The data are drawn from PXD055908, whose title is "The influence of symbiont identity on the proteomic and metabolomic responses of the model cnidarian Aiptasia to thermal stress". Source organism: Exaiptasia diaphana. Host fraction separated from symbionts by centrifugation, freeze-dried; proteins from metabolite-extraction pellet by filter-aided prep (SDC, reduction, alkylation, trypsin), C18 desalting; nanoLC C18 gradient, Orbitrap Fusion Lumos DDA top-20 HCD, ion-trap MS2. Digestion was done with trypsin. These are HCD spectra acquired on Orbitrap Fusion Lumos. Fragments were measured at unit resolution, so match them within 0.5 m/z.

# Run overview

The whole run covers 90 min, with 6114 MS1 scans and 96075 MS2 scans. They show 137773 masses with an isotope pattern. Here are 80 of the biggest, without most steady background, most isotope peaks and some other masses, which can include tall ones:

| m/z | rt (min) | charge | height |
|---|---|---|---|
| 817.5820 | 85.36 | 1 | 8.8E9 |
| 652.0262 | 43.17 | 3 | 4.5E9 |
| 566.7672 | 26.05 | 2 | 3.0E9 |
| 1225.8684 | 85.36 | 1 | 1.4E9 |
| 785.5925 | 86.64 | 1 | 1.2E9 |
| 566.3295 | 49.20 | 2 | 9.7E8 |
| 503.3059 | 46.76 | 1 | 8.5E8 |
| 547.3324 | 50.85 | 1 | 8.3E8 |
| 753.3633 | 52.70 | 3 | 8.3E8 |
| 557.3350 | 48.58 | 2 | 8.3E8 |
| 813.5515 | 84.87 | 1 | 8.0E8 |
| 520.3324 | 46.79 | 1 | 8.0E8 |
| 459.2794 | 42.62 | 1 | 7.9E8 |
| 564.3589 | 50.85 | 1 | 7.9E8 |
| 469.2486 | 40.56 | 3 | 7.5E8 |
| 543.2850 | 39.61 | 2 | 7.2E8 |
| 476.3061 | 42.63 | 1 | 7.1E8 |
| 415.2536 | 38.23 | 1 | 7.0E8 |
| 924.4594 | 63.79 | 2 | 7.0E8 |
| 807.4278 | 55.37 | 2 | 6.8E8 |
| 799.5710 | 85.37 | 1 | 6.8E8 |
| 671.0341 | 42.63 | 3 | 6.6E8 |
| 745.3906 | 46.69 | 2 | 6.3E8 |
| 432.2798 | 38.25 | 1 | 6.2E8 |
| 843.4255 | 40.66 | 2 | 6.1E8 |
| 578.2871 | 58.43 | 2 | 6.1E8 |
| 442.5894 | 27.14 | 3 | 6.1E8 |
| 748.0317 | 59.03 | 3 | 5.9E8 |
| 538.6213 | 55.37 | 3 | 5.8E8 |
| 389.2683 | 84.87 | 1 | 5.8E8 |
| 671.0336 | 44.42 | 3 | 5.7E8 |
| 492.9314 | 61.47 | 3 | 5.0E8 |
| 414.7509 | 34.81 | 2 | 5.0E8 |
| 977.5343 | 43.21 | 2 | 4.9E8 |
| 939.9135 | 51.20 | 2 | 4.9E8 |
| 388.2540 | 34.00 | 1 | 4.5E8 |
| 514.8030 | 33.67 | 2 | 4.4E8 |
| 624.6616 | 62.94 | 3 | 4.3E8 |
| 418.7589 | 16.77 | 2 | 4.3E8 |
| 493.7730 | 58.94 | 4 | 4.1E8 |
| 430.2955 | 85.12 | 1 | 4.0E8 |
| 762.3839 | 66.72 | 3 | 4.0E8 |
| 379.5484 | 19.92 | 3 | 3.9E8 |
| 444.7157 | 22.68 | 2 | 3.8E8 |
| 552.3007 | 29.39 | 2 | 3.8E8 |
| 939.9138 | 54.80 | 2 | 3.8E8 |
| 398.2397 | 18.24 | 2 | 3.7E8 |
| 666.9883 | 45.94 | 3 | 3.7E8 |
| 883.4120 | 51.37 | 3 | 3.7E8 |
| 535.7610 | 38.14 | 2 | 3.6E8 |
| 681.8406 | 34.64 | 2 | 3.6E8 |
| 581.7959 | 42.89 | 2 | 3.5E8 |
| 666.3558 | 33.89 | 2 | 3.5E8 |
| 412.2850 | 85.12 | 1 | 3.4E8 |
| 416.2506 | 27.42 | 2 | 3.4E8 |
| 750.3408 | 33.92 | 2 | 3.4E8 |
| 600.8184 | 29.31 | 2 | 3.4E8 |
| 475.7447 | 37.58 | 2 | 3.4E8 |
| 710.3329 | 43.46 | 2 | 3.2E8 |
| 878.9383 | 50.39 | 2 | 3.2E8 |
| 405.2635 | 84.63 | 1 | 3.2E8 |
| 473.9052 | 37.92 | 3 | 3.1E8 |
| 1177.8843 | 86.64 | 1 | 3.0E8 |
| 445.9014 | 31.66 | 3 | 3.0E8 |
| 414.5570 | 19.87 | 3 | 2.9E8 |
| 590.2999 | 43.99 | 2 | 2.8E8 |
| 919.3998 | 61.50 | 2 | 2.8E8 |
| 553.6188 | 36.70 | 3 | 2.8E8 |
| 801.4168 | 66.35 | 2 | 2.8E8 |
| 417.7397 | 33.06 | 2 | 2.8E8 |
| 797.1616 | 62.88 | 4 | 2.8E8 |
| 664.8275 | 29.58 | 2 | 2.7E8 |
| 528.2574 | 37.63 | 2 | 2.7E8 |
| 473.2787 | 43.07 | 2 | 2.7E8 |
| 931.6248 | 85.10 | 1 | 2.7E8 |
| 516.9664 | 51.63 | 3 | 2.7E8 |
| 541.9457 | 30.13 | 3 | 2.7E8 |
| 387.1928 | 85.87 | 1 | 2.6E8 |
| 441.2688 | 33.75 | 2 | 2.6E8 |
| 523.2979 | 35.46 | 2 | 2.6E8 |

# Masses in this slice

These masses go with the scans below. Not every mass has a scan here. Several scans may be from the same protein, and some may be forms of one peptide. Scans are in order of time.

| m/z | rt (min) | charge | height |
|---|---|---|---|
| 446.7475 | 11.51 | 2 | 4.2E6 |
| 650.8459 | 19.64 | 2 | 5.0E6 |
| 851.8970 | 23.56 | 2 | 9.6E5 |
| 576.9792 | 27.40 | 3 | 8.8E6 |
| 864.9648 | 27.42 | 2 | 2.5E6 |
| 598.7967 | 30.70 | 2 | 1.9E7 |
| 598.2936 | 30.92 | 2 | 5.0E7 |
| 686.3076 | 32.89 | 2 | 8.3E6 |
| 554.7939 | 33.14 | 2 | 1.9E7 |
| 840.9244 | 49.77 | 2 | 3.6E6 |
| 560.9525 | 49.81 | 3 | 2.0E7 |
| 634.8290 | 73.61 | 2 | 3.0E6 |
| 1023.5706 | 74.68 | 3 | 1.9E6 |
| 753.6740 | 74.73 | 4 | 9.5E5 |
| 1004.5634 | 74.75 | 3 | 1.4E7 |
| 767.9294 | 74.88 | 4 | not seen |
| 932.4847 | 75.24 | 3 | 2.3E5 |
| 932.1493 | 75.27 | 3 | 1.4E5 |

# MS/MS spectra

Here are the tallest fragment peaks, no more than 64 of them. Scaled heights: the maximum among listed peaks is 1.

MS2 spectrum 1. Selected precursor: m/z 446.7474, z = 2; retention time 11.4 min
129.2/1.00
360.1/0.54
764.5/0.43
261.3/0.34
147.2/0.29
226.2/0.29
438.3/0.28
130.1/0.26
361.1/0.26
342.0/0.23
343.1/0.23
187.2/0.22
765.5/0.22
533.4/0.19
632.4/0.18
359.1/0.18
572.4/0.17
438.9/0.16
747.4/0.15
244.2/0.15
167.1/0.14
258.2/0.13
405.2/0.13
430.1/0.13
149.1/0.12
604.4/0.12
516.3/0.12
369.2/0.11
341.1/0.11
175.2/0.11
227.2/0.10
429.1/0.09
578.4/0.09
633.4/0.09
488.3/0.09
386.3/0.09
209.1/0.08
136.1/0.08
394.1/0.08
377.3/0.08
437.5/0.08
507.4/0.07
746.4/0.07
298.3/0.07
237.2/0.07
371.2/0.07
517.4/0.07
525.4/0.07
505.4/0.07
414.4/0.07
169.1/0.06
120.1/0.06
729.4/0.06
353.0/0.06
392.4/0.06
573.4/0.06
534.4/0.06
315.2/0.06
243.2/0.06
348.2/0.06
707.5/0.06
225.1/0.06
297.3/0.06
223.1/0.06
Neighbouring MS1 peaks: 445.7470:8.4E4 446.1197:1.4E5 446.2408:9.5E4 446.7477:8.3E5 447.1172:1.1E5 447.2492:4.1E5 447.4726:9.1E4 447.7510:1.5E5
Candidates, best first:
1. KGEAFVNK: confident, 99%
Protein: Malate dehydrogenase (A0A913X2K8)
What each peak is: [(120.1, "imm. F"), (129.2, "y1-H2O"), (147.2, "y1"), (169.1, "b2-NH3"), (243.2, "y2-H2O"), (244.2, "y2-NH3"), (261.3, "y2"), (297.3, "b3-H2O"), (298.3, "b3-NH3"), (315.2, "b3"), (360.1, "y3"), (369.2, "b4-NH3"), (386.3, "b4"), (505.4, "a5"), (507.4, "y4"), (516.3, "b5-NH3"), (533.4, "b5"), (534.4, "b5 isotope"), (578.4, "y5"), (604.4, "a6"), (632.4, "b6"), (633.4, "b6 isotope"), (707.5, "y6"), (729.4, "b7-NH3"), (747.4, "y7-NH3"), (764.5, "y7"), (765.5, "y7 isotope")]

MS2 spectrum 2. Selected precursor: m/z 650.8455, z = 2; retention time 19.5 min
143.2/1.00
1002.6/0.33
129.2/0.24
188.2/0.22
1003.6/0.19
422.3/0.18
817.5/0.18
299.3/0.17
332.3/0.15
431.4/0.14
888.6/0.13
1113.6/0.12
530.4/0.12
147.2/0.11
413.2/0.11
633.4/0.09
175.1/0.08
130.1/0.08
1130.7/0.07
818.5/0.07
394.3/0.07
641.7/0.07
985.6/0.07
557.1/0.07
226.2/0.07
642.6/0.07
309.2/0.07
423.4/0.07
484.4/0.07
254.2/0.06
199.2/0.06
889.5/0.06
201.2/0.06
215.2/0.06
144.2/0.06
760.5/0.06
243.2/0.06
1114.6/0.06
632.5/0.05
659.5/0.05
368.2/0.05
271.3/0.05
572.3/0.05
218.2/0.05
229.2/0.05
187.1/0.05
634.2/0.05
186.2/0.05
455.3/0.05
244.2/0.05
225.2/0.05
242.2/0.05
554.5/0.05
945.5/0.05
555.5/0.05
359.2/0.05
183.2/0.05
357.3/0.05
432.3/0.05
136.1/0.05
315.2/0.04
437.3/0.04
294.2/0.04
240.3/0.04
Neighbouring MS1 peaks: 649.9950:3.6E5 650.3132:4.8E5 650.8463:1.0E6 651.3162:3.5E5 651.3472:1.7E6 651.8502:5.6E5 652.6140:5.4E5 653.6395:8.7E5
Candidates, best first:
1. (+57.02)-IQNAGTEVVNAK: fairly confident, 90%
Protein: Malate dehydrogenase (A0A913X2K8)
What each peak is: [(129.2, "y1-H2O"), (143.2, "a1"), (147.2, "y1"), (201.2, "y2-NH3"), (218.2, "y2"), (271.3, "a2"), (299.3, "b2"), (315.2, "y3-NH3"), (332.3, "y3"), (413.2, "b3"), (431.4, "y4"), (432.3, "y4 isotope"), (484.4, "b4"), (530.4, "y5"), (659.5, "y6"), (760.5, "y7"), (817.5, "y8"), (818.5, "y8 isotope"), (888.6, "y9"), (889.5, "y9 isotope"), (985.6, "y10-NH3"), (1002.6, "y10"), (1003.6, "y10 isotope"), (1113.6, "y11-NH3"), (1114.6, "y11-NH3 isotope"), (1130.7, "y11")]

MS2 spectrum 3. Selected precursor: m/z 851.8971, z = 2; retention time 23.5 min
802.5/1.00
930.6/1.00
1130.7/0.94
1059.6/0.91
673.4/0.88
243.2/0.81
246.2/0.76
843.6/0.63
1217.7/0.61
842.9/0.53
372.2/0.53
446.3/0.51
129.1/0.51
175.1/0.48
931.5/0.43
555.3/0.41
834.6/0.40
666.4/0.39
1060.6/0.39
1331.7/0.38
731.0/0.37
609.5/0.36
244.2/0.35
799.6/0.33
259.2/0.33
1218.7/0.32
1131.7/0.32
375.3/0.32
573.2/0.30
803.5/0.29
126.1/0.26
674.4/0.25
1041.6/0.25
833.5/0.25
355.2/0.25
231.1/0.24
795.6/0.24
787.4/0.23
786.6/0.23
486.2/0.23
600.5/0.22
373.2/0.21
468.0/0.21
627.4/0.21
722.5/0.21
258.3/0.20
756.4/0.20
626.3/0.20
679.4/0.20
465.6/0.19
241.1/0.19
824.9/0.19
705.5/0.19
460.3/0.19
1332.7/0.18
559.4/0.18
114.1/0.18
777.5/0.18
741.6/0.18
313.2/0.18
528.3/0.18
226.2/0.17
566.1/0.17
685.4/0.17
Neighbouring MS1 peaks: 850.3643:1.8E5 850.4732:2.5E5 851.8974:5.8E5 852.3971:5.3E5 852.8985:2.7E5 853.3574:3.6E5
Candidates, best first:
1. (+42.01)-AEENSAEKENIAEAR: confident, 99%
Protein: Motile sperm domain-containing protein 2 (A0A913XEL4)
What each peak is: [(114.1, "b1"), (175.1, "y1"), (226.2, "b2-NH3"), (243.2, "b2"), (246.2, "y2"), (355.2, "b3-NH3"), (372.2, "b3"), (375.3, "y3"), (446.3, "y4"), (486.2, "b4"), (555.3, "b5-H2O"), (559.4, "y5"), (566.1, "y10^2+"), (573.2, "b5"), (600.5, "y11-H2O^2+"), (609.5, "y11^2+"), (626.3, "b6-H2O"), (627.4, "b6-NH3"), (666.4, "y12^2+"), (673.4, "y6"), (674.4, "y6 isotope"), (731.0, "y13^2+"), (756.4, "b7-NH3"), (786.6, "y14-H2O^2+"), (795.6, "y14^2+"), (802.5, "y7"), (803.5, "y7 isotope"), (842.9, "prec-H2O^2+"), (930.6, "y8"), (931.5, "y8 isotope"), (1041.6, "y9-H2O"), (1059.6, "y9"), (1060.6, "y9 isotope"), (1130.7, "y10"), (1131.7, "y10 isotope"), (1217.7, "y11"), (1218.7, "y11 isotope"), (1331.7, "y12"), (1332.7, "y12 isotope")]

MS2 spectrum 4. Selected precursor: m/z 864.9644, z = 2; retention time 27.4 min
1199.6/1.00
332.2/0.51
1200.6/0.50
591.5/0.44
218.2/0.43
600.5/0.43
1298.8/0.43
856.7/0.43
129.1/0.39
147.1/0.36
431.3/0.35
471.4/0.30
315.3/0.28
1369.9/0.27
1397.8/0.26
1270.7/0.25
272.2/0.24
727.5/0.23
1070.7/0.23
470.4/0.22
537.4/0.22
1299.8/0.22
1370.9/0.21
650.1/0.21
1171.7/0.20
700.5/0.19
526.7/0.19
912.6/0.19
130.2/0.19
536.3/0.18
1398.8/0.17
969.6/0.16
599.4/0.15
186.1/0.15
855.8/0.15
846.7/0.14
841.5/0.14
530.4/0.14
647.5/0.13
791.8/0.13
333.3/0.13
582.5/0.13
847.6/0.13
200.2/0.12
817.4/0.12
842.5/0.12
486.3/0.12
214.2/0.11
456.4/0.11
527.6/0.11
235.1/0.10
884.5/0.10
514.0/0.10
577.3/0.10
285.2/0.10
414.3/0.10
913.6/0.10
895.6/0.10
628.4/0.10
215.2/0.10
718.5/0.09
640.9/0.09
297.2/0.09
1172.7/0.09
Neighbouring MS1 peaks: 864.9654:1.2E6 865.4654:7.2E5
Against scan 2, this peptide measures about 428.24 Da heavier. The peaks in common include scan 2's y1, y2, y3, y4, y5 and y8. Moved by the same mass: that scan's b2 to 727.5 (b6 here), b3 to 841.5 (b7 here), b4 to 912.6 (b8 here).
Candidates, best first:
1. LTDRIQNAGTEVVNAK: confident, 99%
Protein: Malate dehydrogenase (A0A913X2K8)
What each peak is: [(129.1, "y1-H2O"), (147.1, "y1"), (200.2, "y2-H2O"), (215.2, "b2"), (218.2, "y2"), (315.3, "y3-NH3"), (332.2, "y3"), (414.3, "y4-NH3"), (431.3, "y4"), (486.3, "b4"), (530.4, "y5"), (599.4, "b5"), (600.5, "b11^2+"), (700.5, "y13^2+"), (727.5, "b6"), (817.4, "y8"), (841.5, "b7"), (884.5, "a8"), (895.6, "b8-NH3"), (912.6, "b8"), (913.6, "b8 isotope"), (969.6, "b9"), (1070.7, "b10"), (1199.6, "b11"), (1200.6, "b11 isotope"), (1270.7, "a12"), (1298.8, "b12"), (1299.8, "b12 isotope"), (1397.8, "b13"), (1398.8, "b13 isotope")]

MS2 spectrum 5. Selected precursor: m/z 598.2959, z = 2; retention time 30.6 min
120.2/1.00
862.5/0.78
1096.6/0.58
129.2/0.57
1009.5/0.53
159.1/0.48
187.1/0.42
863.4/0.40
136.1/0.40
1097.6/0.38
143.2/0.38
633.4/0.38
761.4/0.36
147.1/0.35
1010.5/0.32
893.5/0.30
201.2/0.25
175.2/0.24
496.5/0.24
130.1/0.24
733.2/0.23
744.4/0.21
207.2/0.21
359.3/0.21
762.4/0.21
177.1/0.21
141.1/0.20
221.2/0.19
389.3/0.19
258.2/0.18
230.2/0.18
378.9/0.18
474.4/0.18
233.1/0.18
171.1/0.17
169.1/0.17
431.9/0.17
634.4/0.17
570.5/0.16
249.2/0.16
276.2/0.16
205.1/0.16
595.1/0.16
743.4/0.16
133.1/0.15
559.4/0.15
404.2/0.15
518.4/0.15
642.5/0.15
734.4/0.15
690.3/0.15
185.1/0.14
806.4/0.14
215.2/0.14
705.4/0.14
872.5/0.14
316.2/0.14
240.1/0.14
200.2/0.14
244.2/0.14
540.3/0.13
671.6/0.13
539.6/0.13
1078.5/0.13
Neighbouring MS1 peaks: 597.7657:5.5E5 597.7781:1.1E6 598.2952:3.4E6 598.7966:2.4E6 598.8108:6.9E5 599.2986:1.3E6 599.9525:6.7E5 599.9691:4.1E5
Candidates, best first:
1. VSFTQDEIEK: confident, 99%
Protein: Malate dehydrogenase (A0A913X2K8)
What each peak is: [(120.2, "imm. F"), (129.2, "y1-H2O"), (147.1, "y1"), (159.1, "a2"), (169.1, "b2-H2O"), (187.1, "b2"), (258.2, "y2-H2O"), (276.2, "y2"), (316.2, "b3-H2O"), (389.3, "y3"), (431.9, "y7^2+"), (518.4, "y4"), (633.4, "y5"), (634.4, "y5 isotope"), (743.4, "y6-H2O"), (744.4, "y6-NH3"), (761.4, "y6"), (762.4, "y6 isotope"), (862.5, "y7"), (863.4, "y7 isotope"), (1009.5, "y8"), (1010.5, "y8 isotope"), (1078.5, "y9-H2O"), (1096.6, "y9"), (1097.6, "y9 isotope")]

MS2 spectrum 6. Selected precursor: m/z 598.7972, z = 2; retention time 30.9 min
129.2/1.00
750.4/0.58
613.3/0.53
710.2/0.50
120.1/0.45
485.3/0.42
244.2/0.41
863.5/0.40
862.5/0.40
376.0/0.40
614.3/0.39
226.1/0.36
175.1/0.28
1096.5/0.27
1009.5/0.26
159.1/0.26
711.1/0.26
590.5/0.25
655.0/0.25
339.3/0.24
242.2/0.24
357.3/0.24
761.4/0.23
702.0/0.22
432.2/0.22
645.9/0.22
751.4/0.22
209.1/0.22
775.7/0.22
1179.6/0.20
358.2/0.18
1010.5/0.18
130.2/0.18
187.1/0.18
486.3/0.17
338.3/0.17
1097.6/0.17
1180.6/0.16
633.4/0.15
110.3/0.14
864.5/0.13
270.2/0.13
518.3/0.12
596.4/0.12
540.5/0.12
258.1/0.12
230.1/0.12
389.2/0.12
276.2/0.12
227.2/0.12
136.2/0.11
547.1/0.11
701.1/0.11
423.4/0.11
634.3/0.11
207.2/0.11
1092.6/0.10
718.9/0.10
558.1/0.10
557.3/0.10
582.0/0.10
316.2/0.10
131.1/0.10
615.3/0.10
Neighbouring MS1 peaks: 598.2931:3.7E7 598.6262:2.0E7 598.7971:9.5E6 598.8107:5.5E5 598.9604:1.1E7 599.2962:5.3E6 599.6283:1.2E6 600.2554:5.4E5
Candidates, best first:
1. VSFTQDEIEK at M+1: confident, 99%
Protein: Malate dehydrogenase (A0A913X2K8)
What each peak is: [(120.1, "imm. F"), (129.2, "y1-H2O"), (159.1, "a2"), (187.1, "b2"), (258.1, "y2-H2O"), (276.2, "y2"), (316.2, "b3-H2O"), (389.2, "y3"), (518.3, "y4"), (633.4, "y5"), (761.4, "y6"), (862.5, "y7"), (1009.5, "y8"), (1010.5, "y8 isotope"), (1096.5, "y9"), (1097.6, "y9 isotope")]

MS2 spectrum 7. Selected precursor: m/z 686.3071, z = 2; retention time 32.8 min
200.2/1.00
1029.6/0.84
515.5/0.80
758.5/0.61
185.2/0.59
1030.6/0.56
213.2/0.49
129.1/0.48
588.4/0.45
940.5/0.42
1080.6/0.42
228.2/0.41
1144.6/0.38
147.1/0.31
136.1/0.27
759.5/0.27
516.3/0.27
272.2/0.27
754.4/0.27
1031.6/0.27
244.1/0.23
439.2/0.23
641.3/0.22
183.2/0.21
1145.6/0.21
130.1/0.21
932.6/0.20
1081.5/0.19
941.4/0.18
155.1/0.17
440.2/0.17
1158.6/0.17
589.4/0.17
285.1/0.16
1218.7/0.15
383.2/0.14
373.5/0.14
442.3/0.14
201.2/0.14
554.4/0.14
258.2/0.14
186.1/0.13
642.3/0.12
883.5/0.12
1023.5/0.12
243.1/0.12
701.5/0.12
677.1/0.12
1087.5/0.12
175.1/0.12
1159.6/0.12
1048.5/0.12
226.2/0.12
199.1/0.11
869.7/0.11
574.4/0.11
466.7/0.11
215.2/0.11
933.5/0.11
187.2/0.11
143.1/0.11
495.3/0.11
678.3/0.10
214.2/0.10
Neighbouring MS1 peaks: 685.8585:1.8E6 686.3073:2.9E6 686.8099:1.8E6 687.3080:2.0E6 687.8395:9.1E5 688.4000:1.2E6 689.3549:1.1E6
Candidates, best first:
1. NLGM(+15.99)GELSDYEK: confident, 99%
Protein: Malate dehydrogenase (A0A913X2K8)
What each peak is: [(129.1, "y1-H2O"), (136.1, "imm. Y"), (147.1, "y1"), (200.2, "a2"), (228.2, "b2"), (258.2, "y2-H2O"), (285.1, "b3"), (439.2, "y3"), (442.3, "y7^2+"), (554.4, "y4"), (641.3, "y5"), (642.3, "y5 isotope"), (754.4, "y6"), (883.5, "y7"), (940.5, "y8"), (941.4, "y8 isotope"), (1087.5, "y9"), (1144.6, "y10"), (1145.6, "y10 isotope")]

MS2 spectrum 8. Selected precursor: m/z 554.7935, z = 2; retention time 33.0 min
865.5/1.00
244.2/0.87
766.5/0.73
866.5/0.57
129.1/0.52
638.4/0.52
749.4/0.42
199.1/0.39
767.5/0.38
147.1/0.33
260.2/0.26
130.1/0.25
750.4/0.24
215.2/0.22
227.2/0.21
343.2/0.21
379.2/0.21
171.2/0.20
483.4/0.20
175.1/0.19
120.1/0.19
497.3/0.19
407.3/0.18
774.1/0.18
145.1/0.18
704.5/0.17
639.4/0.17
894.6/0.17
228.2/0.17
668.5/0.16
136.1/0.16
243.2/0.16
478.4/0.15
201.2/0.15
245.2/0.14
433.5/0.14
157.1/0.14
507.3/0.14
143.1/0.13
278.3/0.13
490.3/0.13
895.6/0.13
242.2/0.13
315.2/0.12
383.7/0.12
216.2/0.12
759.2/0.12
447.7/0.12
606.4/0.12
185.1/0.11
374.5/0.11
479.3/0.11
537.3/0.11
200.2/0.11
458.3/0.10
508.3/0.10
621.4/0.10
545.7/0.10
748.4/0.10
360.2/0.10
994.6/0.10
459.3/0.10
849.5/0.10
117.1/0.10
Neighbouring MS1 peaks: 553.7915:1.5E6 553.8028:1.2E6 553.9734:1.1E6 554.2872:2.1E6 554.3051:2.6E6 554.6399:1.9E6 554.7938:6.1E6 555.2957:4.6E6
Candidates, best first:
1. SGVVQC(+57.02)AFIK: confident, 99%
Protein: Malate dehydrogenase (A0A913X2K8)
What each peak is: [(117.1, "a2"), (120.1, "imm. F"), (129.1, "y1-H2O"), (145.1, "b2"), (147.1, "y1"), (243.2, "y2-NH3"), (244.2, "b3"), (260.2, "y2"), (315.2, "a4"), (343.2, "b4"), (383.7, "y6^2+"), (407.3, "y3"), (433.5, "y7^2+"), (478.4, "y4"), (545.7, "prec-H2O^2+"), (638.4, "y5"), (639.4, "y5 isotope"), (749.4, "y6-NH3"), (750.4, "y6-NH3 isotope"), (766.5, "y6"), (767.5, "y6 isotope"), (849.5, "b8"), (865.5, "y7"), (866.5, "y7 isotope")]

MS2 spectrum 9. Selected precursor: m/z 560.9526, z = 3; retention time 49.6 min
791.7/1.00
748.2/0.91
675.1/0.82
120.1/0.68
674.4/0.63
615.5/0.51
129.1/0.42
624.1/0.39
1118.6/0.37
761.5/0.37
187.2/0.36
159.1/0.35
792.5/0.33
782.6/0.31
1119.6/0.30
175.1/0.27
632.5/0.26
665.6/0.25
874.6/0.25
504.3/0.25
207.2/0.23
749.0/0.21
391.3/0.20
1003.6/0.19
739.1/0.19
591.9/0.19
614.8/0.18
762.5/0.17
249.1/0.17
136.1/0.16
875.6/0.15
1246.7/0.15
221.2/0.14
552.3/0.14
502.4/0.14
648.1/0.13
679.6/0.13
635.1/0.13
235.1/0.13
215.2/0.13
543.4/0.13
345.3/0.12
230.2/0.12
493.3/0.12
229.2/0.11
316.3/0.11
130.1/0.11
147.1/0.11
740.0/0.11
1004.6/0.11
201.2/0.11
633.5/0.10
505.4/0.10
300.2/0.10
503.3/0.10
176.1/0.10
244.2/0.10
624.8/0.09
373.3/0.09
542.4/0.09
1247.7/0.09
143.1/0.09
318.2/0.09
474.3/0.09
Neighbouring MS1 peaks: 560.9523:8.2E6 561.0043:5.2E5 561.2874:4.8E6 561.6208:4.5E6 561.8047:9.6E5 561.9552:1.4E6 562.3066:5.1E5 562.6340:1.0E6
Compared with scan 5, the neutral mass is about 485.26 Da heavier. Recurring here: that scan's b2. Moved by the same mass: scan 5's y1 to 632.5 (y5 here), y2 to 761.5 (y6 here), y3 to 874.6 (y7 here), y4 to 1003.6 (y8 here), y5 to 1118.6 (y9 here).
Candidates, best first:
1. VSFTQDEIEKLTDR: confident, 99%
Protein: Malate dehydrogenase (A0A913X2K8)
What each peak is: [(120.1, "imm. F"), (159.1, "a2"), (175.1, "y1"), (187.2, "b2"), (316.3, "b3-H2O"), (373.3, "y3-H2O"), (391.3, "y3"), (502.4, "y8^2+"), (504.3, "y4"), (505.4, "y4 isotope"), (624.1, "y10^2+"), (632.5, "y5"), (633.5, "y5 isotope"), (674.4, "y11^2+"), (748.2, "y12^2+"), (761.5, "y6"), (762.5, "y6 isotope"), (782.6, "y13-H2O^2+"), (791.7, "y13^2+"), (874.6, "y7"), (875.6, "y7 isotope"), (1003.6, "y8"), (1004.6, "y8 isotope"), (1118.6, "y9"), (1119.6, "y9 isotope"), (1246.7, "y10"), (1247.7, "y10 isotope")]

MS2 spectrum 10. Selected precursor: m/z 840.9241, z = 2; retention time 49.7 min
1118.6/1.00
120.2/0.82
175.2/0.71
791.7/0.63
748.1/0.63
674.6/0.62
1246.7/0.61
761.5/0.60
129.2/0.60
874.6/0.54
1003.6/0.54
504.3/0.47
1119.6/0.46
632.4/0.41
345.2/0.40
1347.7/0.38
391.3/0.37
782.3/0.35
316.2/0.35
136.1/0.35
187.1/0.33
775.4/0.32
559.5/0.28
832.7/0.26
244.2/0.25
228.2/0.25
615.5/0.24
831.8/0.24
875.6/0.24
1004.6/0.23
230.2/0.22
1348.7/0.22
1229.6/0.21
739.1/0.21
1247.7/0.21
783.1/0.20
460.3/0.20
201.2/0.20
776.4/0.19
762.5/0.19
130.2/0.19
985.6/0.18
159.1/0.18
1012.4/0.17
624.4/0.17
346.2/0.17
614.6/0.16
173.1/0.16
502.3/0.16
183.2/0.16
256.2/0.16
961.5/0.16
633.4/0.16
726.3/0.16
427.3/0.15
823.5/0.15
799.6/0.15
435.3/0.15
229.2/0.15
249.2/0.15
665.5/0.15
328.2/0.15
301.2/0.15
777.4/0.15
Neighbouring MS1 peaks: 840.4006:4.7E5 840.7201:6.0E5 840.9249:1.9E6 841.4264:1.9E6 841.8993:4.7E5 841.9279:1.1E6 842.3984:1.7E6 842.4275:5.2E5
Same neutral mass as scan 9, at another charge and at about the same time. Recurring here: scan 9's y7, y8, y8^2+, y9, y10, y11^2+, y12^2+ and y13^2+.
Candidates, best first:
1. VSFTQDEIEKLTDR: confident, 99%
Protein: Malate dehydrogenase (A0A913X2K8)
What each peak is: [(120.2, "imm. F"), (159.1, "a2"), (175.2, "y1"), (187.1, "b2"), (316.2, "b3-H2O"), (391.3, "y3"), (435.3, "b4"), (502.3, "y8^2+"), (504.3, "y4"), (632.4, "y5"), (633.4, "y5 isotope"), (674.6, "y11^2+"), (748.1, "y12^2+"), (761.5, "y6"), (762.5, "y6 isotope"), (791.7, "y13^2+"), (831.8, "prec-H2O^2+"), (874.6, "y7"), (875.6, "y7 isotope"), (985.6, "y8-H2O"), (1003.6, "y8"), (1004.6, "y8 isotope"), (1118.6, "y9"), (1119.6, "y9 isotope"), (1229.6, "y10-NH3"), (1246.7, "y10"), (1247.7, "y10 isotope"), (1347.7, "y11"), (1348.7, "y11 isotope")]

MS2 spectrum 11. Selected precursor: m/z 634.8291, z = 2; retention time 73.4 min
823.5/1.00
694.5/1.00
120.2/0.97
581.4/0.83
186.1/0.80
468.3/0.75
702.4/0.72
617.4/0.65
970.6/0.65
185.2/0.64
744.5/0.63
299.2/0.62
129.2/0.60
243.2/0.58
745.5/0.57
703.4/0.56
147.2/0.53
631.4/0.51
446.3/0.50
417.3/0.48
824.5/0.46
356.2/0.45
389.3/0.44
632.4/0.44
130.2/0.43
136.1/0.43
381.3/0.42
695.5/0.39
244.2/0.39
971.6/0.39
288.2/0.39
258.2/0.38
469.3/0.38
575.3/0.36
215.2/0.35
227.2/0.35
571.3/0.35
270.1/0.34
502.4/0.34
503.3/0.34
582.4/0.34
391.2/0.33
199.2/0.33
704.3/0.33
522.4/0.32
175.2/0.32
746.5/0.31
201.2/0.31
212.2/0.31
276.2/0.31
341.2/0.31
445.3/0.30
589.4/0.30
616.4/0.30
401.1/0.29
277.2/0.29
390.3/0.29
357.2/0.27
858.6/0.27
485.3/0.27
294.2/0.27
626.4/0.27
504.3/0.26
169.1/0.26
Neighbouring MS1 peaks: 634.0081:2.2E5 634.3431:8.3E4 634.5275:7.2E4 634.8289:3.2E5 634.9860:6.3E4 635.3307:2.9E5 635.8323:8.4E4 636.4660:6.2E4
Candidates, best first:
1. (+42.01)-AANFEILSSFK: confident, 99%
Protein: Presequence protease, mitochondrial (A0A913XK13)
What each peak is: [(120.2, "imm. F"), (129.2, "y1-H2O"), (147.2, "y1"), (185.2, "b2"), (276.2, "y2-H2O"), (294.2, "y2"), (299.2, "b3"), (381.3, "y3"), (446.3, "b4"), (468.3, "y4"), (575.3, "b5"), (581.4, "y5"), (582.4, "y5 isotope"), (694.5, "y6"), (695.5, "y6 isotope"), (823.5, "y7"), (824.5, "y7 isotope"), (970.6, "y8"), (971.6, "y8 isotope")]

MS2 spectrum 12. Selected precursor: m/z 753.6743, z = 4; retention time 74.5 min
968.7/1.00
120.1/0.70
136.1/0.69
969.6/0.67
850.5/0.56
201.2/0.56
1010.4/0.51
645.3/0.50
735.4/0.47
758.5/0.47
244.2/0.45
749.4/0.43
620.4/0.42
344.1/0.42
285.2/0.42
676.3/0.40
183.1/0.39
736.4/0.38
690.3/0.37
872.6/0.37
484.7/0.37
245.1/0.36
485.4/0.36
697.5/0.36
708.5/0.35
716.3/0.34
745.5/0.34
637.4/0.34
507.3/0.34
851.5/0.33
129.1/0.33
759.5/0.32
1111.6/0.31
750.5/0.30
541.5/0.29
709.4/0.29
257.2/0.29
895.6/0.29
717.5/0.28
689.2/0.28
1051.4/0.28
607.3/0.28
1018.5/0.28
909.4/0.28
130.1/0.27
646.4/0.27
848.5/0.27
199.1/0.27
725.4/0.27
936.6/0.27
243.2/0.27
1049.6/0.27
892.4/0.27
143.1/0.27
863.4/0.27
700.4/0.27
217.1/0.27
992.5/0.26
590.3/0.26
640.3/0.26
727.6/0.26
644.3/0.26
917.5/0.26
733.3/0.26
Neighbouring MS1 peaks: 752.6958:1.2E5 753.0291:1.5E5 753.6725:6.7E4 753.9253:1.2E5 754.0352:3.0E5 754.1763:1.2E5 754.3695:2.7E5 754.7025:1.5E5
Candidates, best first:
1. GLNVDEVSVPVIGGHSGVTILPLLSQVSPK: fairly confident, 90%
Protein: Malate dehydrogenase (A0A913X2K8)
What each peak is: [(129.1, "y1-H2O"), (143.1, "a2"), (244.2, "y2"), (257.2, "a3"), (285.2, "b3"), (541.5, "y10^2+"), (640.3, "b13^2+"), (645.3, "y6"), (646.4, "y6 isotope"), (749.4, "prec-H2O^4+"), (758.5, "y7"), (895.6, "y18^2+"), (909.4, "b19^2+"), (968.7, "y9"), (969.6, "y9 isotope"), (992.5, "b10-H2O"), (1010.4, "b10")]

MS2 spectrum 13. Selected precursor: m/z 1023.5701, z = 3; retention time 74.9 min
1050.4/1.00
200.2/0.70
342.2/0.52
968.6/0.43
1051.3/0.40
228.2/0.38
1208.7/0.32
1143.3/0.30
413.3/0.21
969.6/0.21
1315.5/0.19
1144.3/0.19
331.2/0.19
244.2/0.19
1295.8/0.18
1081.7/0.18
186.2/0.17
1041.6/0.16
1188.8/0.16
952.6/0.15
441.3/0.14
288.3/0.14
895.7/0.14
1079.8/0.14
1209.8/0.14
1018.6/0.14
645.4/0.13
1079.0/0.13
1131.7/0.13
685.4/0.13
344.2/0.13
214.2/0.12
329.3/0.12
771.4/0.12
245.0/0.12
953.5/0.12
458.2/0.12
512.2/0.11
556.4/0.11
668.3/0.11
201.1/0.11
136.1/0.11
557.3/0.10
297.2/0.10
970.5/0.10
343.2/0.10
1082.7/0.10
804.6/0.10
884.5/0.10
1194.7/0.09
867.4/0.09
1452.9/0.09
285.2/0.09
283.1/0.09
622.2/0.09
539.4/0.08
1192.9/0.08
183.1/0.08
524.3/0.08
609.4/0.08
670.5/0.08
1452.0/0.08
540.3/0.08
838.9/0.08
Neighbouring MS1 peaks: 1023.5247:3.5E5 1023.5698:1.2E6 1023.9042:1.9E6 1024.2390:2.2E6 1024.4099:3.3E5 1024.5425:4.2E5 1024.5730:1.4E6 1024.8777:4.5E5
Compared with scan 12, the neutral mass is about 57.02 Da heavier. Shared peaks include that scan's y2, y6, y9 and y18^2+. Shifted by that mass: scan 12's b3 to 342.2.
Candidates, best first:
1. (+57.02)-GLNVDEVSVPVIGGHSGVTILPLLSQVSPK: leaning, 70%
2. anything else: doubtful, 30%
Protein: Malate dehydrogenase (A0A913X2K8), if the peptide is right
What each peak is: [(200.2, "a2"), (228.2, "b2"), (244.2, "y2"), (331.2, "y3"), (342.2, "b3"), (413.3, "y4-NH3 or a4"), (441.3, "b4"), (556.4, "b5"), (645.4, "y6"), (668.3, "b6-NH3 or y20^3+"), (685.4, "b6"), (867.4, "y17^2+"), (895.7, "y18^2+"), (968.6, "y9"), (969.6, "y9 isotope"), (1050.4, "y21^2+"), (1081.7, "y10"), (1082.7, "y10 isotope"), (1143.3, "y23^2+"), (1192.9, "y24^2+"), (1194.7, "y11"), (1295.8, "y12"), (1452.0, "y14"), (1452.9, "b29-H2O^2+")]

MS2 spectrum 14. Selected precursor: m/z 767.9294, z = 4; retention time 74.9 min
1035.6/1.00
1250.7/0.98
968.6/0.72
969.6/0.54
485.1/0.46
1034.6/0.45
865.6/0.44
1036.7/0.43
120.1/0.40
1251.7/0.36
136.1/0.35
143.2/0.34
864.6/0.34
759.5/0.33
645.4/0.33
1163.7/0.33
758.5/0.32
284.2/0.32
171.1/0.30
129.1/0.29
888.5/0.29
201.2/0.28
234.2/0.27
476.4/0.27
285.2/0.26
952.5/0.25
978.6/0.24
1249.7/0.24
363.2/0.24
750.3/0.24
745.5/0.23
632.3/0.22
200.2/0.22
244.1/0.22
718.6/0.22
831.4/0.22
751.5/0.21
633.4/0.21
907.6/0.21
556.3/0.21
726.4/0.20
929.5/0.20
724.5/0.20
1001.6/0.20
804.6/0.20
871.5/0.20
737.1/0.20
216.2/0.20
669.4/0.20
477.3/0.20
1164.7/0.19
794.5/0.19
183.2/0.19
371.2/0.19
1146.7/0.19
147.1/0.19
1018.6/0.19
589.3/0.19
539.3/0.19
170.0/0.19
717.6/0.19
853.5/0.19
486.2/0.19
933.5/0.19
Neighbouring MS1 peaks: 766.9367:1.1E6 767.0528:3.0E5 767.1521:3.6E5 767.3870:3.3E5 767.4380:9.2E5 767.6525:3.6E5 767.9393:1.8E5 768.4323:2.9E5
Candidates, best first: none found

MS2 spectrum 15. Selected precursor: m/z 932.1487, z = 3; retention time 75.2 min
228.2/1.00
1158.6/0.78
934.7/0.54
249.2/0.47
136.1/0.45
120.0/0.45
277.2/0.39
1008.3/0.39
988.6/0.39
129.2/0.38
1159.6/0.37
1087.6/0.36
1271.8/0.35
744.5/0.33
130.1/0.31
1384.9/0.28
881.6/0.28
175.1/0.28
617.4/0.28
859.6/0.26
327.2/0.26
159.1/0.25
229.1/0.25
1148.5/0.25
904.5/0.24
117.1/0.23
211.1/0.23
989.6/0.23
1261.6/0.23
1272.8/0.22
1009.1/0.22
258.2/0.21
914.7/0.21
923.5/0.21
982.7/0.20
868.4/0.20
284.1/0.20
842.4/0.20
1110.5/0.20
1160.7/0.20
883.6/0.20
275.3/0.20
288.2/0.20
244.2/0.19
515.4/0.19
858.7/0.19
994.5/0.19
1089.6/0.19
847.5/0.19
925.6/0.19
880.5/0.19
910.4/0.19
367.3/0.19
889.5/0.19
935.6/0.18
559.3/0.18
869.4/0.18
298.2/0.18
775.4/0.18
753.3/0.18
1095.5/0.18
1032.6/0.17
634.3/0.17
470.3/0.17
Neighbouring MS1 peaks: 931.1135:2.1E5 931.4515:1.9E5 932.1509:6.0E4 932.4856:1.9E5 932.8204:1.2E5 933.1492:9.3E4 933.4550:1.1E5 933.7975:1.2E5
Candidates, best first:
1. YLANNGFFPDATVLLAVEDNDIVKR: confident, 99%
Protein: Nucleoside-diphosphate kinase (A0A913YHE4)
What each peak is: [(120.0, "imm. F"), (136.1, "imm. Y"), (175.1, "y1"), (249.2, "a2"), (277.2, "b2"), (515.4, "y4"), (559.3, "b5-NH3"), (744.5, "y6"), (859.6, "y7"), (910.4, "b8-NH3"), (934.7, "y17^2+"), (988.6, "y8"), (989.6, "y8 isotope"), (1008.3, "y18^2+"), (1087.6, "y9"), (1110.5, "y20^2+"), (1158.6, "y10"), (1159.6, "y10 isotope"), (1271.8, "y11"), (1272.8, "y11 isotope"), (1384.9, "y12")]

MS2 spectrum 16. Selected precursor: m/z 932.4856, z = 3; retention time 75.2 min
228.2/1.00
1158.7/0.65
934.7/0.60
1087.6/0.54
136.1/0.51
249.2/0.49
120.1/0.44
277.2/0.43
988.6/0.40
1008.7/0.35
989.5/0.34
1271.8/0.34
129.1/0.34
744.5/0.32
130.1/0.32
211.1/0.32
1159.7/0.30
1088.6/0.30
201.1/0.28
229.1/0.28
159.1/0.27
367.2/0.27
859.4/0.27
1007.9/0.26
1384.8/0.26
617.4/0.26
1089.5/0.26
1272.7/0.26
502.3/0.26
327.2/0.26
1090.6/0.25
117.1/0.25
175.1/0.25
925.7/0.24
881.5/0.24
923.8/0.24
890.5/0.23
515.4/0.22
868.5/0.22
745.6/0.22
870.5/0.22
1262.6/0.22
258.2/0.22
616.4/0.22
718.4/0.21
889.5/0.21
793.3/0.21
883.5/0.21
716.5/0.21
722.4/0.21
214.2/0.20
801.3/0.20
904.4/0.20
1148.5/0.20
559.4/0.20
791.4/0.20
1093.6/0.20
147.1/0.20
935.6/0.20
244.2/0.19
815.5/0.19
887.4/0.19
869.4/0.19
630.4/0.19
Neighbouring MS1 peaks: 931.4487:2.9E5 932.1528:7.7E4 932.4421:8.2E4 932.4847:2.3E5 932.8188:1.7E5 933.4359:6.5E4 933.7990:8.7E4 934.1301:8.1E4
Candidates, best first:
1. YLANNGFFPDATVLLAVEDNDIVKR at M+1: confident, 98%
Protein: Nucleoside-diphosphate kinase (A0A913YHE4)
What each peak is: [(120.1, "imm. F"), (136.1, "imm. Y"), (175.1, "y1"), (249.2, "a2"), (258.2, "y4^2+"), (277.2, "b2"), (515.4, "y4"), (559.4, "b5-NH3"), (616.4, "b6-NH3"), (630.4, "y5"), (744.5, "y6"), (793.3, "y14^2+"), (859.4, "y7"), (904.4, "b17^2+"), (925.7, "y17-H2O^2+"), (934.7, "y17^2+"), (988.6, "y8"), (1087.6, "y9"), (1088.6, "y9 isotope"), (1158.7, "y10"), (1159.7, "y10 isotope"), (1271.8, "y11"), (1272.7, "y11 isotope"), (1384.8, "y12")]

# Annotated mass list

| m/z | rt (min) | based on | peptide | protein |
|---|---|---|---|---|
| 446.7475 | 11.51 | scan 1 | KGEAFVNK | Malate dehydrogenase (A0A913X2K8) |
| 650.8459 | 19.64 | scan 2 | (+57.02)-IQNAGTEVVNAK | Malate dehydrogenase (A0A913X2K8) |
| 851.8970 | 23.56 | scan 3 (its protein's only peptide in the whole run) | (+42.01)-AEENSAEKENIAEAR | Motile sperm domain-containing protein 2 (A0A913XEL4) (rests on one peptide) |
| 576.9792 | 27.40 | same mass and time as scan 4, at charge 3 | LTDRIQNAGTEVVNAK | Malate dehydrogenase (A0A913X2K8) |
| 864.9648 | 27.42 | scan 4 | LTDRIQNAGTEVVNAK | Malate dehydrogenase (A0A913X2K8) |
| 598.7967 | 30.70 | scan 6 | VSFTQDEIEK at M+1 | Malate dehydrogenase (A0A913X2K8) |
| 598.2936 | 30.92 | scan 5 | VSFTQDEIEK | Malate dehydrogenase (A0A913X2K8) |
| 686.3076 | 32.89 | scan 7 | NLGM(+15.99)GELSDYEK | Malate dehydrogenase (A0A913X2K8) |
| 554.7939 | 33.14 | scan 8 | SGVVQC(+57.02)AFIK | Malate dehydrogenase (A0A913X2K8) |
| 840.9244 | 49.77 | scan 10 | VSFTQDEIEKLTDR | Malate dehydrogenase (A0A913X2K8) |
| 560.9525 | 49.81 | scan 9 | VSFTQDEIEKLTDR | Malate dehydrogenase (A0A913X2K8) |
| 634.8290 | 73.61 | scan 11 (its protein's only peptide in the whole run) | (+42.01)-AANFEILSSFK | Presequence protease, mitochondrial (A0A913XK13) (rests on one peptide) |
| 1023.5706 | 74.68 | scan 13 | (+57.02)-GLNVDEVSVPVIGGHSGVTILPLLSQVSPK (uncertain) | Malate dehydrogenase (A0A913X2K8), if the peptide is right |
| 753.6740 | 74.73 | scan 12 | GLNVDEVSVPVIGGHSGVTILPLLSQVSPK | Malate dehydrogenase (A0A913X2K8) |
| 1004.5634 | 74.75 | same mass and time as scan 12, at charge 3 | GLNVDEVSVPVIGGHSGVTILPLLSQVSPK | Malate dehydrogenase (A0A913X2K8) |
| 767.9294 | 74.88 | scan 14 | no label | - |
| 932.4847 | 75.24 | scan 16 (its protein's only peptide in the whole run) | YLANNGFFPDATVLLAVEDNDIVKR at M+1 | Nucleoside-diphosphate kinase (A0A913YHE4) (rests on one peptide) |
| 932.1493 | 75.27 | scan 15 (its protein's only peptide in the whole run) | YLANNGFFPDATVLLAVEDNDIVKR | Nucleoside-diphosphate kinase (A0A913YHE4) (rests on one peptide) |

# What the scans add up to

- Scans 1, 2, 4, 5, 6, 7, 8, 9, 10 and 12: 8 peptides of Malate dehydrogenase (A0A913X2K8). These scans cover residues 191-246, 275-284, 307-318 and 334-341 of its 341 residues. Scan 13 may belong here too.